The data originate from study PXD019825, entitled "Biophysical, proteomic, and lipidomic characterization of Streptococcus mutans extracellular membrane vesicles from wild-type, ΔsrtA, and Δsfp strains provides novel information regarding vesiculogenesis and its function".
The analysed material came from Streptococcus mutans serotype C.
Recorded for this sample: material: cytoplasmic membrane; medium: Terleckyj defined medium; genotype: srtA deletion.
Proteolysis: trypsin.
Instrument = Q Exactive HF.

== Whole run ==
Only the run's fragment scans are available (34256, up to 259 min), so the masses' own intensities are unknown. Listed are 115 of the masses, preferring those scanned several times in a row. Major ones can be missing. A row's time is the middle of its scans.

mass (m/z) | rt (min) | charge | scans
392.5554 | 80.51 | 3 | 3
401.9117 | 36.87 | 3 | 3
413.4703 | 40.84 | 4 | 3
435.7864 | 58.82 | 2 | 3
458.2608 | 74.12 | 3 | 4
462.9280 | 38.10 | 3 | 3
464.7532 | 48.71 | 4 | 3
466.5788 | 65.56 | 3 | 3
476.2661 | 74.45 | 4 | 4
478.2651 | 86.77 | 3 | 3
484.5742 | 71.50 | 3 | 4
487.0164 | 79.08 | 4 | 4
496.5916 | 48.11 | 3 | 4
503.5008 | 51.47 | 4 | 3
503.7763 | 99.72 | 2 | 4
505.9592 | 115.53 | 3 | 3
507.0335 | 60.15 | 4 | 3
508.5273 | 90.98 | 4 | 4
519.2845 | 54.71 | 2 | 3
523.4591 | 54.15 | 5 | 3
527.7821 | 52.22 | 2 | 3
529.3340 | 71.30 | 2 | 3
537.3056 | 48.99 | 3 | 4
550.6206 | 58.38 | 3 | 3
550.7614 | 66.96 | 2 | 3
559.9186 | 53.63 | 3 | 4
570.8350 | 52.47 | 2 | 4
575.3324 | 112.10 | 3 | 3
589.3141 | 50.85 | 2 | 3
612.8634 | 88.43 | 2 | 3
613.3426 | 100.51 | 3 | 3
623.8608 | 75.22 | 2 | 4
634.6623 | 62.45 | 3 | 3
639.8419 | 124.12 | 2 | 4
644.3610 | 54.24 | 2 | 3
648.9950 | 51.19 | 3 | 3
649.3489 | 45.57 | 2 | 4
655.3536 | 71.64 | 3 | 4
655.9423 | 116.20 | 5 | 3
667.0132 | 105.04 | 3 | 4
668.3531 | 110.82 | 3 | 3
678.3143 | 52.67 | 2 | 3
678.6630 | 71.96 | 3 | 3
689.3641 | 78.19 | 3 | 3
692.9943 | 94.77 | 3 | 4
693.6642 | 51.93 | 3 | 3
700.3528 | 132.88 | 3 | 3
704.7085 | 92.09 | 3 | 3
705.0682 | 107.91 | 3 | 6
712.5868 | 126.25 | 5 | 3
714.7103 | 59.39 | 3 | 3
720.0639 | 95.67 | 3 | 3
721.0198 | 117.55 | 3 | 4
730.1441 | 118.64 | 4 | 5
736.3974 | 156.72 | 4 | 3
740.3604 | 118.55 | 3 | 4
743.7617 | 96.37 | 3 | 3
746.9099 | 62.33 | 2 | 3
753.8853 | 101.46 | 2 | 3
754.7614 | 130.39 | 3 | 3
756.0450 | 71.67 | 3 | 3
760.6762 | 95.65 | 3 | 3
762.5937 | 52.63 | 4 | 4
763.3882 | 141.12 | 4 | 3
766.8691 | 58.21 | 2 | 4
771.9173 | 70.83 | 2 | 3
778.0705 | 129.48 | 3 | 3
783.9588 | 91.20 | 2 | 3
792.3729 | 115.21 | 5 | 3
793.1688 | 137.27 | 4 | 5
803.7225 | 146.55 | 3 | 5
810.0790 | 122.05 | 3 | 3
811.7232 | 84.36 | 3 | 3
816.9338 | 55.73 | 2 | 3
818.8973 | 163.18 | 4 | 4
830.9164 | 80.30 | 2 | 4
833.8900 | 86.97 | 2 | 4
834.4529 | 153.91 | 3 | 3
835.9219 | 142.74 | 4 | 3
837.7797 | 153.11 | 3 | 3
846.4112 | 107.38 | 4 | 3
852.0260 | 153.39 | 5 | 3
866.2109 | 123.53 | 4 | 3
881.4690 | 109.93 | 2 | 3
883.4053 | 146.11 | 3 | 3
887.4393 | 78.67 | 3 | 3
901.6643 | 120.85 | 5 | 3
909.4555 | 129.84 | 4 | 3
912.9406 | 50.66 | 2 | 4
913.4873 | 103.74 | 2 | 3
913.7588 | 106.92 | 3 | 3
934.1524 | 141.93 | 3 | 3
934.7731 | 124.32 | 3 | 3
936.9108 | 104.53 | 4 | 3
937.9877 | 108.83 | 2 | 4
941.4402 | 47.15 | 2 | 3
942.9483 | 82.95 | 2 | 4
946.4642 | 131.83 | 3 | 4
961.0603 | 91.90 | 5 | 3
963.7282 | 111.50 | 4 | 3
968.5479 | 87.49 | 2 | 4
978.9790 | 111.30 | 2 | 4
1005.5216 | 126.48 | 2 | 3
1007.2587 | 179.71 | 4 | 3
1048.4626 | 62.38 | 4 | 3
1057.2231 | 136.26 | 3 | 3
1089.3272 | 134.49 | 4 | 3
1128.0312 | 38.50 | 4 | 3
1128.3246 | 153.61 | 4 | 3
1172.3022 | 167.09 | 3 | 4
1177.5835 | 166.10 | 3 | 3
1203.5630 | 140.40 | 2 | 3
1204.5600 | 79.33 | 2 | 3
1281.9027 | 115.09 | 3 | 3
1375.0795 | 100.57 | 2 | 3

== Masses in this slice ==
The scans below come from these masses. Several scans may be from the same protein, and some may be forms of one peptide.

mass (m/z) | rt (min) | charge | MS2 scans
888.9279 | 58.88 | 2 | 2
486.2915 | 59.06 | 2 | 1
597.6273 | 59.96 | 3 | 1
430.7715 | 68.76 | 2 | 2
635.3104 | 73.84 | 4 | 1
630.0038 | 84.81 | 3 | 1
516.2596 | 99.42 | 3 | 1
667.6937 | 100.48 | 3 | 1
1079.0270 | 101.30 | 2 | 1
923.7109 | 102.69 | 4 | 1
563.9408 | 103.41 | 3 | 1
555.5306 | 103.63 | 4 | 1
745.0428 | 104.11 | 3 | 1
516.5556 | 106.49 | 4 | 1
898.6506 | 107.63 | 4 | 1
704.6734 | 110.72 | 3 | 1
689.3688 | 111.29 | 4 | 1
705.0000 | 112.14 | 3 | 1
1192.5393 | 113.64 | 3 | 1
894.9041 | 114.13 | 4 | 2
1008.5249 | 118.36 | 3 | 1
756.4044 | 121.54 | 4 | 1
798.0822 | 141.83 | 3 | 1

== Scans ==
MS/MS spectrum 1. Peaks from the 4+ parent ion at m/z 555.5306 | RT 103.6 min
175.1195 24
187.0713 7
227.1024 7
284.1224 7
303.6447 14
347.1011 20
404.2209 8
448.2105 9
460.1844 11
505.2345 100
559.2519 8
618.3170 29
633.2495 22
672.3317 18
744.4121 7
Best hit: VLC(cam)ADLLAPEGYGEIIGGSER
Confidence: 0.90
Source protein: Asparagine--tRNA ligase (asnS, Q8DTM2)
Ion assignments: y(1) (175.12), int AD (187.07), int PE (227.10), int PEG (284.12), int C(cam)AD (347.10), y(4) (448.21), int LC(cam)AD (460.18), y(5) (505.23), b(5) (559.25), y(6) (618.32), int PEGYGE (633.25), b(6) (672.33)

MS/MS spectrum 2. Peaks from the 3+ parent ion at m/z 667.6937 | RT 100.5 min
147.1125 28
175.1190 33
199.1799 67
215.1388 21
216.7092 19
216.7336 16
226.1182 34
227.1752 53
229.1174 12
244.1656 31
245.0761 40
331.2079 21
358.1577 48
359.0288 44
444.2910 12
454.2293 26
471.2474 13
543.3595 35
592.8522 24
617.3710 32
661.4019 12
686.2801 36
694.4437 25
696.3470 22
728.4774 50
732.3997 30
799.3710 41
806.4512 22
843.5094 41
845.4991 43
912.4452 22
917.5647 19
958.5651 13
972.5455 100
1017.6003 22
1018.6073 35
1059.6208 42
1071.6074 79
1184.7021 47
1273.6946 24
Best hit: QSMIDEILVEDGKVIGVR
Confidence: 0.99
Source protein: tRNA uridine 5-carboxymethylaminomethyl modification enzyme MnmG (mnmG, Q8DRS6)
Ion assignments: y(1) (175.12), int IL-CO (199.18), int IL (227.18), int ID (229.12), int DE (245.08), y(3) (331.21), int IDE (358.16), y(4) (444.29), int IDEI (471.25), y(5) (543.36), y(11)²⁺ (592.85), b(6)-H2O (686.28), y(7) (728.48), b(7)-H2O (799.37), y(8) (843.51), b(8)-H2O (912.45), y(9) (972.55), y(10) (1071.61), y(11) (1184.70)

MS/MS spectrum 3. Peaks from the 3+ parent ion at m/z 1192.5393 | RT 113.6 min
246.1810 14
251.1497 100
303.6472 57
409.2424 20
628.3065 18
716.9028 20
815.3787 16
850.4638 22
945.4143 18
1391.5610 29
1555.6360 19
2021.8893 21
Best hit: HLTEFWMMDAEYPFMSHEQSLDLQEAYVK
Confidence: 0.90
Source protein: Asparagine--tRNA ligase (asnS, Q8DTM2)
Ion assignments: y(2) (246.18), b(2) (251.15), y(3) (409.24), b(5) (628.31), y(7) (850.46), b(11) (1391.56)

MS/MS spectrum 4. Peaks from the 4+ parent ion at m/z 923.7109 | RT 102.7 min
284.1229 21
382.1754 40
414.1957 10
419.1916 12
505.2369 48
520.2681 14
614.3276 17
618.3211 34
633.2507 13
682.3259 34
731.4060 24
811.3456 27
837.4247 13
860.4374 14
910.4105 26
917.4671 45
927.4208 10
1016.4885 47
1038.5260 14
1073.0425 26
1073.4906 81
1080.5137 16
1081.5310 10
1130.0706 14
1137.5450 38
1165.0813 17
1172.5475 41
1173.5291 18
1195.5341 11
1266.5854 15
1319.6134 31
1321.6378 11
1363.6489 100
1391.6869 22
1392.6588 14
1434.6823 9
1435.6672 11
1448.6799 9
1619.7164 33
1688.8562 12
Best hit: AFYMKPVPGNPDRVLC(cam)ADLLAPEGYGEIIGGSER
Confidence: 0.90
Source protein: Asparagine--tRNA ligase (asnS, Q8DTM2)
Ion assignments: int PEG (284.12), b(3) (382.18), y(5) (505.24), y(6) (618.32), int PEGYGE (633.25), y(13)²⁺ (682.33), y(7) (731.41), b(7) (837.42), y(8) (860.44), y(9) (917.47), b(18)²⁺ (1016.49), b(19)²⁺ (1073.04), y(10) (1080.51), y(11) (1137.55), b(21)²⁺ (1165.08), y(12) (1266.59), y(13) (1363.65), y(14) (1434.68)
Probably co-isolated: IIGNEFVYVFDDEASK, charge 2, m/z 923.45; its peaks: y(7) (811.35), y(8) (910.41), y(10) (1172.55), y(11) (1319.61), y(14) (1619.72)

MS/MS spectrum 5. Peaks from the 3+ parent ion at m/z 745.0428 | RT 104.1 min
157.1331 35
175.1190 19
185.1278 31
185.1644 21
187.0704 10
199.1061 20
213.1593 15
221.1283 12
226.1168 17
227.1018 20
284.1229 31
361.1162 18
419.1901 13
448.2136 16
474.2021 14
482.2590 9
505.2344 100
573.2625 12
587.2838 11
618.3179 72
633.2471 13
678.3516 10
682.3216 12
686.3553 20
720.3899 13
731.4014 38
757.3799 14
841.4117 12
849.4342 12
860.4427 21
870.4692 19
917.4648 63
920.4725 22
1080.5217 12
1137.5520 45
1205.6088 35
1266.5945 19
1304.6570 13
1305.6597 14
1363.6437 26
Against scan 1, this peptide measures about 14.01 Da heavier. Recurring here: that scan's y(1), y(4), y(5) and y(6). Shifted by that mass: scan 1's b(5) to 573.26, b(6) to 686.36.
Best hit: VLC(pam)ADLLAPEGYGEIIGGSER
Confidence: 0.70
Source protein: Asparagine--tRNA ligase (asnS, Q8DTM2), if the peptide is right
Ion assignments: int LA-CO (157.13), y(1) (175.12), int LA (185.13), a(2) (185.16), int AD (187.07), int PE-CO (199.11), b(2) (213.16), int PE (227.10), int PEG (284.12), int C(pam)AD (361.12), y(4) (448.21), int LC(pam)AD (474.20), y(5) (505.23), b(5) (573.26), y(6) (618.32), int PEGYGE (633.25), y(13)²⁺ (682.32), b(6) (686.36), y(7) (731.40), y(8) (860.44), b(8) (870.47), y(9) (917.46), y(10) (1080.52), y(11) (1137.55), y(12) (1266.59), y(13) (1363.64)

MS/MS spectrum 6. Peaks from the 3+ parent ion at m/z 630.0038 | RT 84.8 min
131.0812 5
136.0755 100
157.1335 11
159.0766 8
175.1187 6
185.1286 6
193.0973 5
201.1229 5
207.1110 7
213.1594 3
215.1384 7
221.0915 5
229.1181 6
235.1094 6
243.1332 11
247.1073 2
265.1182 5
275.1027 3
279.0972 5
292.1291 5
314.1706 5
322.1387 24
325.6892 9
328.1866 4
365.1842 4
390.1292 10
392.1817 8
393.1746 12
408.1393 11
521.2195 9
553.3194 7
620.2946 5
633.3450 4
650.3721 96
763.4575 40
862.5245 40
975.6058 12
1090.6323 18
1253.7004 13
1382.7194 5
Best hit: TGYAIEYDIVLPHQLR
Confidence: 0.99
Source protein: tRNA uridine 5-carboxymethylaminomethyl modification enzyme MnmG (mnmG, Q8DRS6)
Ion assignments: a(2) (131.08), immonium Y (136.08), int AI-CO (157.13), b(2) (159.08), y(1) (175.12), int AI (185.13), int GY-CO (193.10), int DI-CO (201.12), int YA-CO (207.11), int IV (213.16), int IE-CO (215.14), int GY (221.09), int DI (229.12), int YA (235.11), int IE (243.13), int YD (279.10), int GYA (292.13), int AIE (314.17), b(3) (322.14), y(5)²⁺ (325.69), int DIV (328.19), a(4) (365.18), int EYD-H2O (390.13), int YDI (392.18), b(4) (393.17), int EYD (408.14), int IEYD (521.22), y(4) (553.32), y(5)-NH3 (633.35), y(5) (650.37), y(6) (763.46), y(7) (862.52), y(8) (975.61), y(9) (1090.63), y(10) (1253.70)

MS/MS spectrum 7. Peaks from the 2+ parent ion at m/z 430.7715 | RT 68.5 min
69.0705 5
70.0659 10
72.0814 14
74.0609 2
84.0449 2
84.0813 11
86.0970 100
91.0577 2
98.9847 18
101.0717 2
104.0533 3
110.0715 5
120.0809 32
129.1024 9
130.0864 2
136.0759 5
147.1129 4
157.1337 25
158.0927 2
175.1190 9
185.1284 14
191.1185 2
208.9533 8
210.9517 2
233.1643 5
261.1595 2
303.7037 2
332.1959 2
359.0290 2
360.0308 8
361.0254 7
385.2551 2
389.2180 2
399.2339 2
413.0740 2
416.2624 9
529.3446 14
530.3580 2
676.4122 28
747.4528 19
Best hit: IAFLQLR
Confidence: 0.99
Source protein: Asparagine--tRNA ligase (asnS, Q8DTM2)
Ion assignments: immonium Q-NH3 (84.04), immonium L/I (86.10), immonium Q (101.07), immonium F (120.08), a(2) (157.13), y(1)-NH3 (158.09), y(1) (175.12), b(2) (185.13), int FL-CO (233.16), int FL (261.16), b(3) (332.20), int FLQ (389.22), y(3)-NH3 (399.23), y(3) (416.26), y(4) (529.34), y(5) (676.41), y(6) (747.45)

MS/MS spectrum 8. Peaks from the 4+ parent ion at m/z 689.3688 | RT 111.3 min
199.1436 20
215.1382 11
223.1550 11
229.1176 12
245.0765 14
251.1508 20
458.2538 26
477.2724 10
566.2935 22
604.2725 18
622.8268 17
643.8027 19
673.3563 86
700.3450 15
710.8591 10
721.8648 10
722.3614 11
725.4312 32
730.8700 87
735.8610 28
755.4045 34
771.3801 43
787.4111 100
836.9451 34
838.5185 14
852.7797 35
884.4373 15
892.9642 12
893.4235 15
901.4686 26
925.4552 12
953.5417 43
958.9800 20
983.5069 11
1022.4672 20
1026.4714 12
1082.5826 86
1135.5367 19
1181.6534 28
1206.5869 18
Best hit: VVLREQLDEVLDTLTDREENVLR
Confidence: 0.99
Source protein: RNA polymerase sigma factor SigA (sigA, O33662)
Ion assignments: b(2) (199.14), int TL (215.14), int LD (229.12), int DE (245.08), y(7)²⁺ (458.25), b(8)²⁺ (477.27), y(9)²⁺ (566.29), y(10)²⁺ (622.83), y(11)²⁺ (673.36), y(12)-H2O²⁺ (721.86), y(12)-NH3²⁺ (722.36), b(6) (725.43), y(12)²⁺ (730.87), y(13)²⁺ (787.41), y(14)²⁺ (836.95), b(7) (838.52), y(21)³⁺ (852.78), y(15)²⁺ (901.47), b(8) (953.54), y(16)²⁺ (958.98), b(9) (1082.58), b(10) (1181.65)

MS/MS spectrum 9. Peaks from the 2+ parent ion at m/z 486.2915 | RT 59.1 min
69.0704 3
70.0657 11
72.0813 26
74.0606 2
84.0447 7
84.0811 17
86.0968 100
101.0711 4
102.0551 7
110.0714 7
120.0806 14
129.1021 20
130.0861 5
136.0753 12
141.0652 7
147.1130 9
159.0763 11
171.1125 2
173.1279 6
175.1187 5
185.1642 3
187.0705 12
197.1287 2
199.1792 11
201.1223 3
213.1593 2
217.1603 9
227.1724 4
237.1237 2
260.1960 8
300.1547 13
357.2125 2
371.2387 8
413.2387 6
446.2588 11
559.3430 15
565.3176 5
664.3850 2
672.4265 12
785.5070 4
Best hit: GEIILGELK
Confidence: 0.99
Source protein: tRNA uridine 5-carboxymethylaminomethyl modification enzyme MnmG (mnmG, Q8DRS6)
Ion assignments: immonium E-H2O (84.04), immonium K-NH3 (84.08), immonium L/I (86.10), immonium E (102.06), y(1)-H2O (129.10), y(1)-NH3 (130.09), y(1) (147.11), a(2) (159.08), int LG (171.11), b(2) (187.07), int II-CO (199.18), int II (227.17), y(2) (260.20), b(3) (300.15), b(4) (413.24), y(4) (446.26), y(5) (559.34), y(6) (672.43), y(7) (785.51)

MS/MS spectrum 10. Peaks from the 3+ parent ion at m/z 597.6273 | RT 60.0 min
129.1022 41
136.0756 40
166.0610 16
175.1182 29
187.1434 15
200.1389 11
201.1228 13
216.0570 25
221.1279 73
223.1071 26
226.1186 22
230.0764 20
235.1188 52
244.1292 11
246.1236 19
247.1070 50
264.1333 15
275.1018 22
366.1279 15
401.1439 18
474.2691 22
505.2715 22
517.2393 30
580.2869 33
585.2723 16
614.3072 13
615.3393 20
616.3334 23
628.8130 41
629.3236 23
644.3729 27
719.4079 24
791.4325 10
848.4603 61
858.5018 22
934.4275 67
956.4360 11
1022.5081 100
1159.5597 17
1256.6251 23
Best hit: QYGSVPHC(pam)GFGLGLER
Confidence: 0.90
Source protein: Asparagine--tRNA ligase (asnS, Q8DTM2)
Ion assignments: immonium Y (136.08), y(1) (175.12), int GSV-H2O (226.12), int PH (235.12), int GSV (244.13), a(2) (264.13), b(2)-NH3 (275.10), y(4) (474.27), b(5)-H2O (517.24), y(10)²⁺ (580.29), y(11)²⁺ (628.81), y(6) (644.37), y(7) (791.43), y(8) (848.46), y(9) (1022.51), y(10) (1159.56), y(11) (1256.63)

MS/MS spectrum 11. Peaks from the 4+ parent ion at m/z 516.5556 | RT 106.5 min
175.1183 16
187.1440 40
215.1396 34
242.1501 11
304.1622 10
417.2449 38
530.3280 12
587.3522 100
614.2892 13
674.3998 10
Best hit: TLIQGVLDRAPQALGILER
Confidence: 0.90
Source protein: Asparagine--tRNA ligase (asnS, Q8DTM2)
Ion assignments: y(1) (175.12), a(2) (187.14), b(2) (215.14), int IQ (242.15), y(2) (304.16), y(3) (417.24), y(4) (530.33), y(5) (587.35)

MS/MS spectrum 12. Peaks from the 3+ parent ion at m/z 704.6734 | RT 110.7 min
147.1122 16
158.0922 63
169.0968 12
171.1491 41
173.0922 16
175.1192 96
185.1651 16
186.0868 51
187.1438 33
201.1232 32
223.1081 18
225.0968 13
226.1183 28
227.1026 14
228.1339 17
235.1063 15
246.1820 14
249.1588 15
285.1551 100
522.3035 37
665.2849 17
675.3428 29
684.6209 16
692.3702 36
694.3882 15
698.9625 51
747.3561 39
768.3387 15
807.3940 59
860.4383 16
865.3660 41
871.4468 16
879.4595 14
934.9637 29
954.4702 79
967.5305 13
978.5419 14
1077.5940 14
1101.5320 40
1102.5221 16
Best hit: NAVIYASYEFFDQNGFVK
Confidence: 0.90
Source protein: Asparagine--tRNA ligase (asnS, Q8DTM2)
Ion assignments: y(1) (147.11), a(2) (158.09), b(2) (186.09), int YA (235.11), y(2) (246.18), b(3) (285.16), y(6)-NH3 (675.34), y(6) (692.37), y(7) (807.39), y(8) (954.47), y(9) (1101.53)

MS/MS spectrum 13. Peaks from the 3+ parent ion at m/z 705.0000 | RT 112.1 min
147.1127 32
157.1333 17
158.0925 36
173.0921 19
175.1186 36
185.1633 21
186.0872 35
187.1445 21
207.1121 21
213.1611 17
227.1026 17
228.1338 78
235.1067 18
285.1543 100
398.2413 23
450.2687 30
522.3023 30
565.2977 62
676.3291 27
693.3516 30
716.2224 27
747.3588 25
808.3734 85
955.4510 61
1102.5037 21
Compared with scan 12, this peptide measures about 0.98 Da heavier. The peaks in common include scan 12's b(2), b(3) and y(1). Shifted by that mass: scan 12's y(6) to 693.35, y(7) to 808.37, y(8) to 955.45, y(9) to 1102.50.
Best hit: NAVIYASYEFFDQN(deam)GFVK
Confidence: 0.98
Source protein: Asparagine--tRNA ligase (asnS, Q8DTM2)
Ion assignments: y(1) (147.11), a(2) (158.09), int VI-CO (185.16), b(2) (186.09), int YA-CO (207.11), int VI (213.16), int YA (235.11), b(3) (285.15), b(4) (398.24), y(4) (450.27), y(5) (565.30), y(6)-NH3 (676.33), y(6) (693.35), y(7) (808.37), y(8) (955.45), y(9) (1102.50)

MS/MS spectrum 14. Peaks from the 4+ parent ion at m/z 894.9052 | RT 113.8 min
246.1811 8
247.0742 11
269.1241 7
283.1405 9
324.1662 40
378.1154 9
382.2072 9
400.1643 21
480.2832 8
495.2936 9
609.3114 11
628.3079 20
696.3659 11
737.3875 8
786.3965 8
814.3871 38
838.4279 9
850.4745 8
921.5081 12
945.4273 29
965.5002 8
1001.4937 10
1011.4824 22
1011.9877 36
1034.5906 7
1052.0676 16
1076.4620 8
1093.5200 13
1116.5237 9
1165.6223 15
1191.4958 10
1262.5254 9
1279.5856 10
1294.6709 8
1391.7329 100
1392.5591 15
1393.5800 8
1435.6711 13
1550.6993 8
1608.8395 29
Best hit: HLTEFWMMDAEYPFMSHEQSLDLQEAYVK with an M+1 precursor
Confidence: 0.50
Could also be: HLTEFWMMDAEYPFMSHEQ(deam)SLDLQEAYVK - 0.35
The extra dalton could be deamidation or an isotope peak.
Source protein: Asparagine--tRNA ligase (asnS, Q8DTM2)
Ion assignments (best match): y(2) (246.18), int MMD (378.12), y(4) (480.28), b(5) (628.31), y(6) (737.39), a(6) (786.40), b(6) (814.39), y(7) (850.47), b(7) (945.43), y(8) (965.50), y(17)²⁺ (1011.48), y(17)²⁺ 13C (1011.99), b(8) (1076.46), y(10) (1165.62), b(9) (1191.50), b(10) (1262.53)

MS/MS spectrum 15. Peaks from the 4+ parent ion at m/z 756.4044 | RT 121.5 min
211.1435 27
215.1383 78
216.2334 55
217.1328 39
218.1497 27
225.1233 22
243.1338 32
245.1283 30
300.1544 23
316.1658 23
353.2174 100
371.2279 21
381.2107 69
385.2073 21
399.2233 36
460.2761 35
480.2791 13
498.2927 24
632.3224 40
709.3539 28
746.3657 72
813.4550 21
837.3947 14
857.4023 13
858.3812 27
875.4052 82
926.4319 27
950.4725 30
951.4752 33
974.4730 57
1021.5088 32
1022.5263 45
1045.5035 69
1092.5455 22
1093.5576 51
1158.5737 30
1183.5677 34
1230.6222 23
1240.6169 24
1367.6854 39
Best hit: EIGVVPLLTNEEEKELAIAVENGDLEAK
Confidence: 0.90
Source protein: RNA polymerase sigma factor SigA (sigA, O33662)
Ion assignments: int PL (211.14), a(2) (215.14), y(2) (218.15), b(2)-H2O (225.12), b(2) (243.13), b(3) (300.15), int GVVP (353.22), a(4) (371.23), b(4)-H2O (381.21), b(4) (399.22), y(4) (460.28), b(5)-H2O (480.28), b(5) (498.29), y(6) (632.32), y(7) (746.37), y(8)-H2O (857.40), y(8)-NH3 (858.38), y(8) (875.41), y(9) (974.47), y(10) (1045.50), y(20)-H2O²⁺ (1092.55)

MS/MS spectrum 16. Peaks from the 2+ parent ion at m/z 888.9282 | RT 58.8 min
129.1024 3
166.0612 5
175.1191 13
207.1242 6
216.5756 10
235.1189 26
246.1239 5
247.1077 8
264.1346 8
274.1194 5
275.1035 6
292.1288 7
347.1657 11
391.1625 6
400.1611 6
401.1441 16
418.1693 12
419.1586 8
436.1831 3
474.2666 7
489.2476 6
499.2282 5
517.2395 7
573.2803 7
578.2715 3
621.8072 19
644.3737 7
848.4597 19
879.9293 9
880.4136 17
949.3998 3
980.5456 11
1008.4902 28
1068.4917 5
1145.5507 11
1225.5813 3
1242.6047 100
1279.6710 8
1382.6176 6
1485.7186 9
Compared with scan 10, the neutral mass is about 14.02 Da lighter. Recurring here: scan 10's y(1), y(4), y(6) and y(8). Moved by the same mass, divided by the ion's charge: that scan's y(9) to 1008.49, y(10) to 1145.55, y(10)²⁺ to 573.28, y(11) to 1242.60, y(11)²⁺ to 621.81.
Best hit: QYGSVPHC(cam)GFGLGLER
Confidence: 0.99
Source protein: Asparagine--tRNA ligase (asnS, Q8DTM2)
Ion assignments: y(1) (175.12), int PH-CO (207.12), int PH (235.12), a(2) (264.13), b(2)-H2O (274.12), b(2)-NH3 (275.10), b(2) (292.13), b(4)-H2O (418.17), b(4)-NH3 (419.16), b(4) (436.18), y(4) (474.27), b(5)-H2O (517.24), y(10)²⁺ (573.28), y(11)²⁺ (621.81), y(6) (644.37), y(8) (848.46), prec-H2O²⁺ (879.93), prec-NH3²⁺ (880.41), y(9) (1008.49), y(10) (1145.55), y(11)-NH3 (1225.58), y(11) (1242.60), y(14) (1485.72)

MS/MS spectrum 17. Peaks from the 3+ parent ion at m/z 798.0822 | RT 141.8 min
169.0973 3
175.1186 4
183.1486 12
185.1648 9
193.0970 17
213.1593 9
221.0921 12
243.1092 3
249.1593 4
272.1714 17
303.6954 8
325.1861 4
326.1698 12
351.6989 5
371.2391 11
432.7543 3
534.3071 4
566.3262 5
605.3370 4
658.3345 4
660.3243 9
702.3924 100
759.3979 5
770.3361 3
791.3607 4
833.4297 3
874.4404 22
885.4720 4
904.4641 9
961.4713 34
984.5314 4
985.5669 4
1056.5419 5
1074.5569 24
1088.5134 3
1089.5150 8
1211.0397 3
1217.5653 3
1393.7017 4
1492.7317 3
Best hit: GYNPINQIVGYVLSGDPAYVPR
Confidence: 0.99
Source protein: UPF0297 protein SMU_2079c (SMU_2079c, Q8DRX7)
Ion assignments: int PA (169.10), y(1) (175.12), int IV-CO (185.16), a(2) (193.10), int IV (213.16), b(2) (221.09), int NQ (243.11), y(2) (272.17), int NPI (325.19), y(6)²⁺ (351.70), y(3) (371.24), y(4) (534.31), int PINQI (566.33), y(5) (605.34), y(6) (702.39), y(8) (874.44), y(9) (961.47), b(10) (1056.54), y(10) (1074.56), y(13) (1393.70)

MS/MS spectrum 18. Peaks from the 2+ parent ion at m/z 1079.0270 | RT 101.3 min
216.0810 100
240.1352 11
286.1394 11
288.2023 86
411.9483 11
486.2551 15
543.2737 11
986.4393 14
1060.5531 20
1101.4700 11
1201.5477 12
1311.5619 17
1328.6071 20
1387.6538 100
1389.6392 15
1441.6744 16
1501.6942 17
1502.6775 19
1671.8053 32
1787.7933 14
Best hit: IKEN(deam)GLNPDDYAFYLDLR
Confidence: 0.90
Source protein: Asparagine--tRNA ligase (asnS, Q8DTM2)
Ion assignments: int N(deam)GL (286.14), y(2) (288.20), b(4) (486.26), b(5) (543.27), y(8) (1060.55), y(11) (1387.65), y(12) (1501.69), y(14) (1671.81)

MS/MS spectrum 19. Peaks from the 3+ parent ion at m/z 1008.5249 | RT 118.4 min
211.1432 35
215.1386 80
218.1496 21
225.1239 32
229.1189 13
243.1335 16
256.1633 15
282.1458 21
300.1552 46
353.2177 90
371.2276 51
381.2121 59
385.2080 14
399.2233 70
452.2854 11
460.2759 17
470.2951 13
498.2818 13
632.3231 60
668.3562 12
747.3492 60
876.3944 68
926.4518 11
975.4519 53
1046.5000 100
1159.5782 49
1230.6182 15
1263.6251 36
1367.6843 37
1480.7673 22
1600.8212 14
Compared with scan 15, this peptide measures about 0.96 Da heavier. Recurring here: scan 15's b(2), b(3), b(4), y(2), y(4) and y(6). Shifted by that mass: that scan's y(9) to 975.45.
Best hit: EIGVVPLLTNEEEKELAIAVEN(deam)GDLEAK
Confidence: 0.99
Source protein: RNA polymerase sigma factor SigA (sigA, O33662)
Ion assignments: int PL (211.14), a(2) (215.14), y(2) (218.15), b(2)-H2O (225.12), int VE (229.12), b(2) (243.13), int GVV (256.16), b(3)-H2O (282.15), b(3) (300.16), int GVVP (353.22), a(4) (371.23), b(4)-H2O (381.21), b(4) (399.22), y(4) (460.28), y(6) (632.32), int PLLTNE (668.36), y(7) (747.35), y(8) (876.39), y(9) (975.45), y(10) (1046.50), y(11) (1159.58), y(12) (1230.62)

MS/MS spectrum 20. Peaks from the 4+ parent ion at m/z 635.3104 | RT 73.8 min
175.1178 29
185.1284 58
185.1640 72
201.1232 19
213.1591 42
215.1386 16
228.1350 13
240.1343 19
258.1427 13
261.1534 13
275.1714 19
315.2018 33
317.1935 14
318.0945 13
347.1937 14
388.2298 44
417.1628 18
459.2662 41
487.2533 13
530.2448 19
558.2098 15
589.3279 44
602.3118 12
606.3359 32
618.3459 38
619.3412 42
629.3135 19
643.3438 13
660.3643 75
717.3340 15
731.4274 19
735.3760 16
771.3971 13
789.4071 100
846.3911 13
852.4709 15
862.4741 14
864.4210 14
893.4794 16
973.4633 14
Best hit: not identified

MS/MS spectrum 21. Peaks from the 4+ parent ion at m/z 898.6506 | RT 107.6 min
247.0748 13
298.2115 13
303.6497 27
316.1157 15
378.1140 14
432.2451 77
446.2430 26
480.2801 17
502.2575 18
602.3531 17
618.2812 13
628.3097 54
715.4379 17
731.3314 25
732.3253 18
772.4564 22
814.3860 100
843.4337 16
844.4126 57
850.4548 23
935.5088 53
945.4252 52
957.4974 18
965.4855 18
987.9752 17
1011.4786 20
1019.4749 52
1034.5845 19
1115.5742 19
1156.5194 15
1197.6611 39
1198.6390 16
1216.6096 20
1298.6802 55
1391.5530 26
Against scan 3, the neutral mass is about 15.98 Da heavier. The peaks in common include that scan's b(5), b(11) and y(7).
Best hit: HLTEFWMMDAEYPFM(ox)SHEQSLDLQEAYVK
Confidence: 0.85
Could also be: HLTEFWMM(ox)DAEYPFMSHEQSLDLQEAYVK - 0.05
The fragments leave the site open.
Source protein: Asparagine--tRNA ligase (asnS, Q8DTM2)
Ion assignments (best match): int MMD (378.11), y(4) (480.28), b(5) (628.31), b(6) (814.39), y(7) (850.45), b(7) (945.43), y(8) (965.49), y(17)²⁺ (1019.47), y(19)-H2O²⁺ (1156.52), b(11) (1391.55)

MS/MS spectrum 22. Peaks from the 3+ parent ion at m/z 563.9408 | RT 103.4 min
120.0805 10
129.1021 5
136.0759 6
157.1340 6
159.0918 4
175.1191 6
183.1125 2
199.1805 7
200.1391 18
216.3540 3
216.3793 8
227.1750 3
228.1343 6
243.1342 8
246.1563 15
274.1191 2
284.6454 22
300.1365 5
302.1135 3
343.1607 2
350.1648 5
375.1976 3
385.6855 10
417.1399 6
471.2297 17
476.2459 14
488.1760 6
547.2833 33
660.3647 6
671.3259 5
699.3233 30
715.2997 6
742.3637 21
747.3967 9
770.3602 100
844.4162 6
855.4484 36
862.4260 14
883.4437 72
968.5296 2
Best hit: NIDWDAIDSIATEAR
Confidence: 0.99
Source protein: tRNA uridine 5-carboxymethylaminomethyl modification enzyme MnmG (mnmG, Q8DRS6)
Ion assignments: immonium W (159.09), y(1) (175.12), a(2) (200.14), b(2) (228.13), y(2) (246.16), b(3) (343.16), y(3) (375.20), int DWD (417.14), y(4) (476.25), int DWDA (488.18), y(5) (547.28), y(6) (660.36), b(6) (715.30), y(7) (747.40), y(8)-H2O (844.42), y(8) (862.43)

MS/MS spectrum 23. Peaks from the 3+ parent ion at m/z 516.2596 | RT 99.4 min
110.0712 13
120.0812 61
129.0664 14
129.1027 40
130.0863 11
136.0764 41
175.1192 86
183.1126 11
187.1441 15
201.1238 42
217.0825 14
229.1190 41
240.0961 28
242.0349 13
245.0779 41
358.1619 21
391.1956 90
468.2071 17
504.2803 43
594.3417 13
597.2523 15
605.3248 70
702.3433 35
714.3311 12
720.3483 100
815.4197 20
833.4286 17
Best hit: EQLDEVLDTLTDR
Confidence: 0.99
Source protein: RNA polymerase sigma factor SigA (sigA, O33662)
Ion assignments: y(1) (175.12), int LD-CO (201.12), int DT (217.08), int LD (229.12), b(2)-H2O (240.10), int DE (245.08), int LDE (358.16), y(3) (391.20), b(4)-H2O (468.21), y(4) (504.28), b(5)-H2O (597.25), y(5) (605.32), y(6)-H2O (702.34), b(6) (714.33), y(6) (720.35), y(7)-H2O (815.42), y(7) (833.43)

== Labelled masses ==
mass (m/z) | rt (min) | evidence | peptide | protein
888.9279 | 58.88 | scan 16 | QYGSVPHC(cam)GFGLGLER | asnS
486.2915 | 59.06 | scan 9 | GEIILGELK | mnmG
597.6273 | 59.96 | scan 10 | QYGSVPHC(pam)GFGLGLER | asnS
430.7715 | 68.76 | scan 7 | IAFLQLR | asnS
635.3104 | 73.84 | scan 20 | not assigned | -
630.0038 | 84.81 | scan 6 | TGYAIEYDIVLPHQLR | mnmG
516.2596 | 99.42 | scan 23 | EQLDEVLDTLTDR | sigA
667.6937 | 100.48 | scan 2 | QSMIDEILVEDGKVIGVR | mnmG
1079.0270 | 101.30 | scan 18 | IKEN(deam)GLNPDDYAFYLDLR | asnS
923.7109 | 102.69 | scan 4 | AFYMKPVPGNPDRVLC(cam)ADLLAPEGYGEIIGGSER | asnS
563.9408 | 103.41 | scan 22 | NIDWDAIDSIATEAR | mnmG
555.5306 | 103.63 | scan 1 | VLC(cam)ADLLAPEGYGEIIGGSER | asnS
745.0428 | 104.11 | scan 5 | VLC(pam)ADLLAPEGYGEIIGGSER (uncertain) | asnS, if the peptide is right
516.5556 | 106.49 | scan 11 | TLIQGVLDRAPQALGILER | asnS
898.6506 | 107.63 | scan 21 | HLTEFWMMDAEYPFM(ox)SHEQSLDLQEAYVK (site uncertain) | asnS
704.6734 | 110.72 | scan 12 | NAVIYASYEFFDQNGFVK | asnS
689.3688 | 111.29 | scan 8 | VVLREQLDEVLDTLTDREENVLR | sigA
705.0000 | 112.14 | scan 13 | NAVIYASYEFFDQN(deam)GFVK | asnS
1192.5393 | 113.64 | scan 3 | HLTEFWMMDAEYPFMSHEQSLDLQEAYVK | asnS
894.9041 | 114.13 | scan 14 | HLTEFWMMDAEYPFMSHEQSLDLQEAYVK with an M+1 precursor (uncertain) | asnS
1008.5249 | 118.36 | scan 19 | EIGVVPLLTNEEEKELAIAVEN(deam)GDLEAK | sigA
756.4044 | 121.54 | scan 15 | EIGVVPLLTNEEEKELAIAVENGDLEAK | sigA
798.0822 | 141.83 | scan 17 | GYNPINQIVGYVLSGDPAYVPR | SMU_2079c

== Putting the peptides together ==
- Scans 1, 3, 4, 7, 10, 11, 12, 13, 14, 16, 18 and 21: 8 peptides of Asparagine--tRNA ligase (asnS, Q8DTM2). These scans cover residues 34-40, 145-162, 226-273, 345-378 and 389-422 of its 448 residues. Scan 5 may belong here too.
- Scans 2, 6, 9 and 22: 4 peptides of tRNA uridine 5-carboxymethylaminomethyl modification enzyme MnmG (mnmG, Q8DRS6). These scans cover residues 124-141, 163-171, 342-357 and 576-590 of its 631 residues.
- Scans 8, 15, 19 and 23: 3 peptides of RNA polymerase sigma factor SigA (sigA, O33662). These scans cover residues 107-134 and 296-318 of its 371 residues.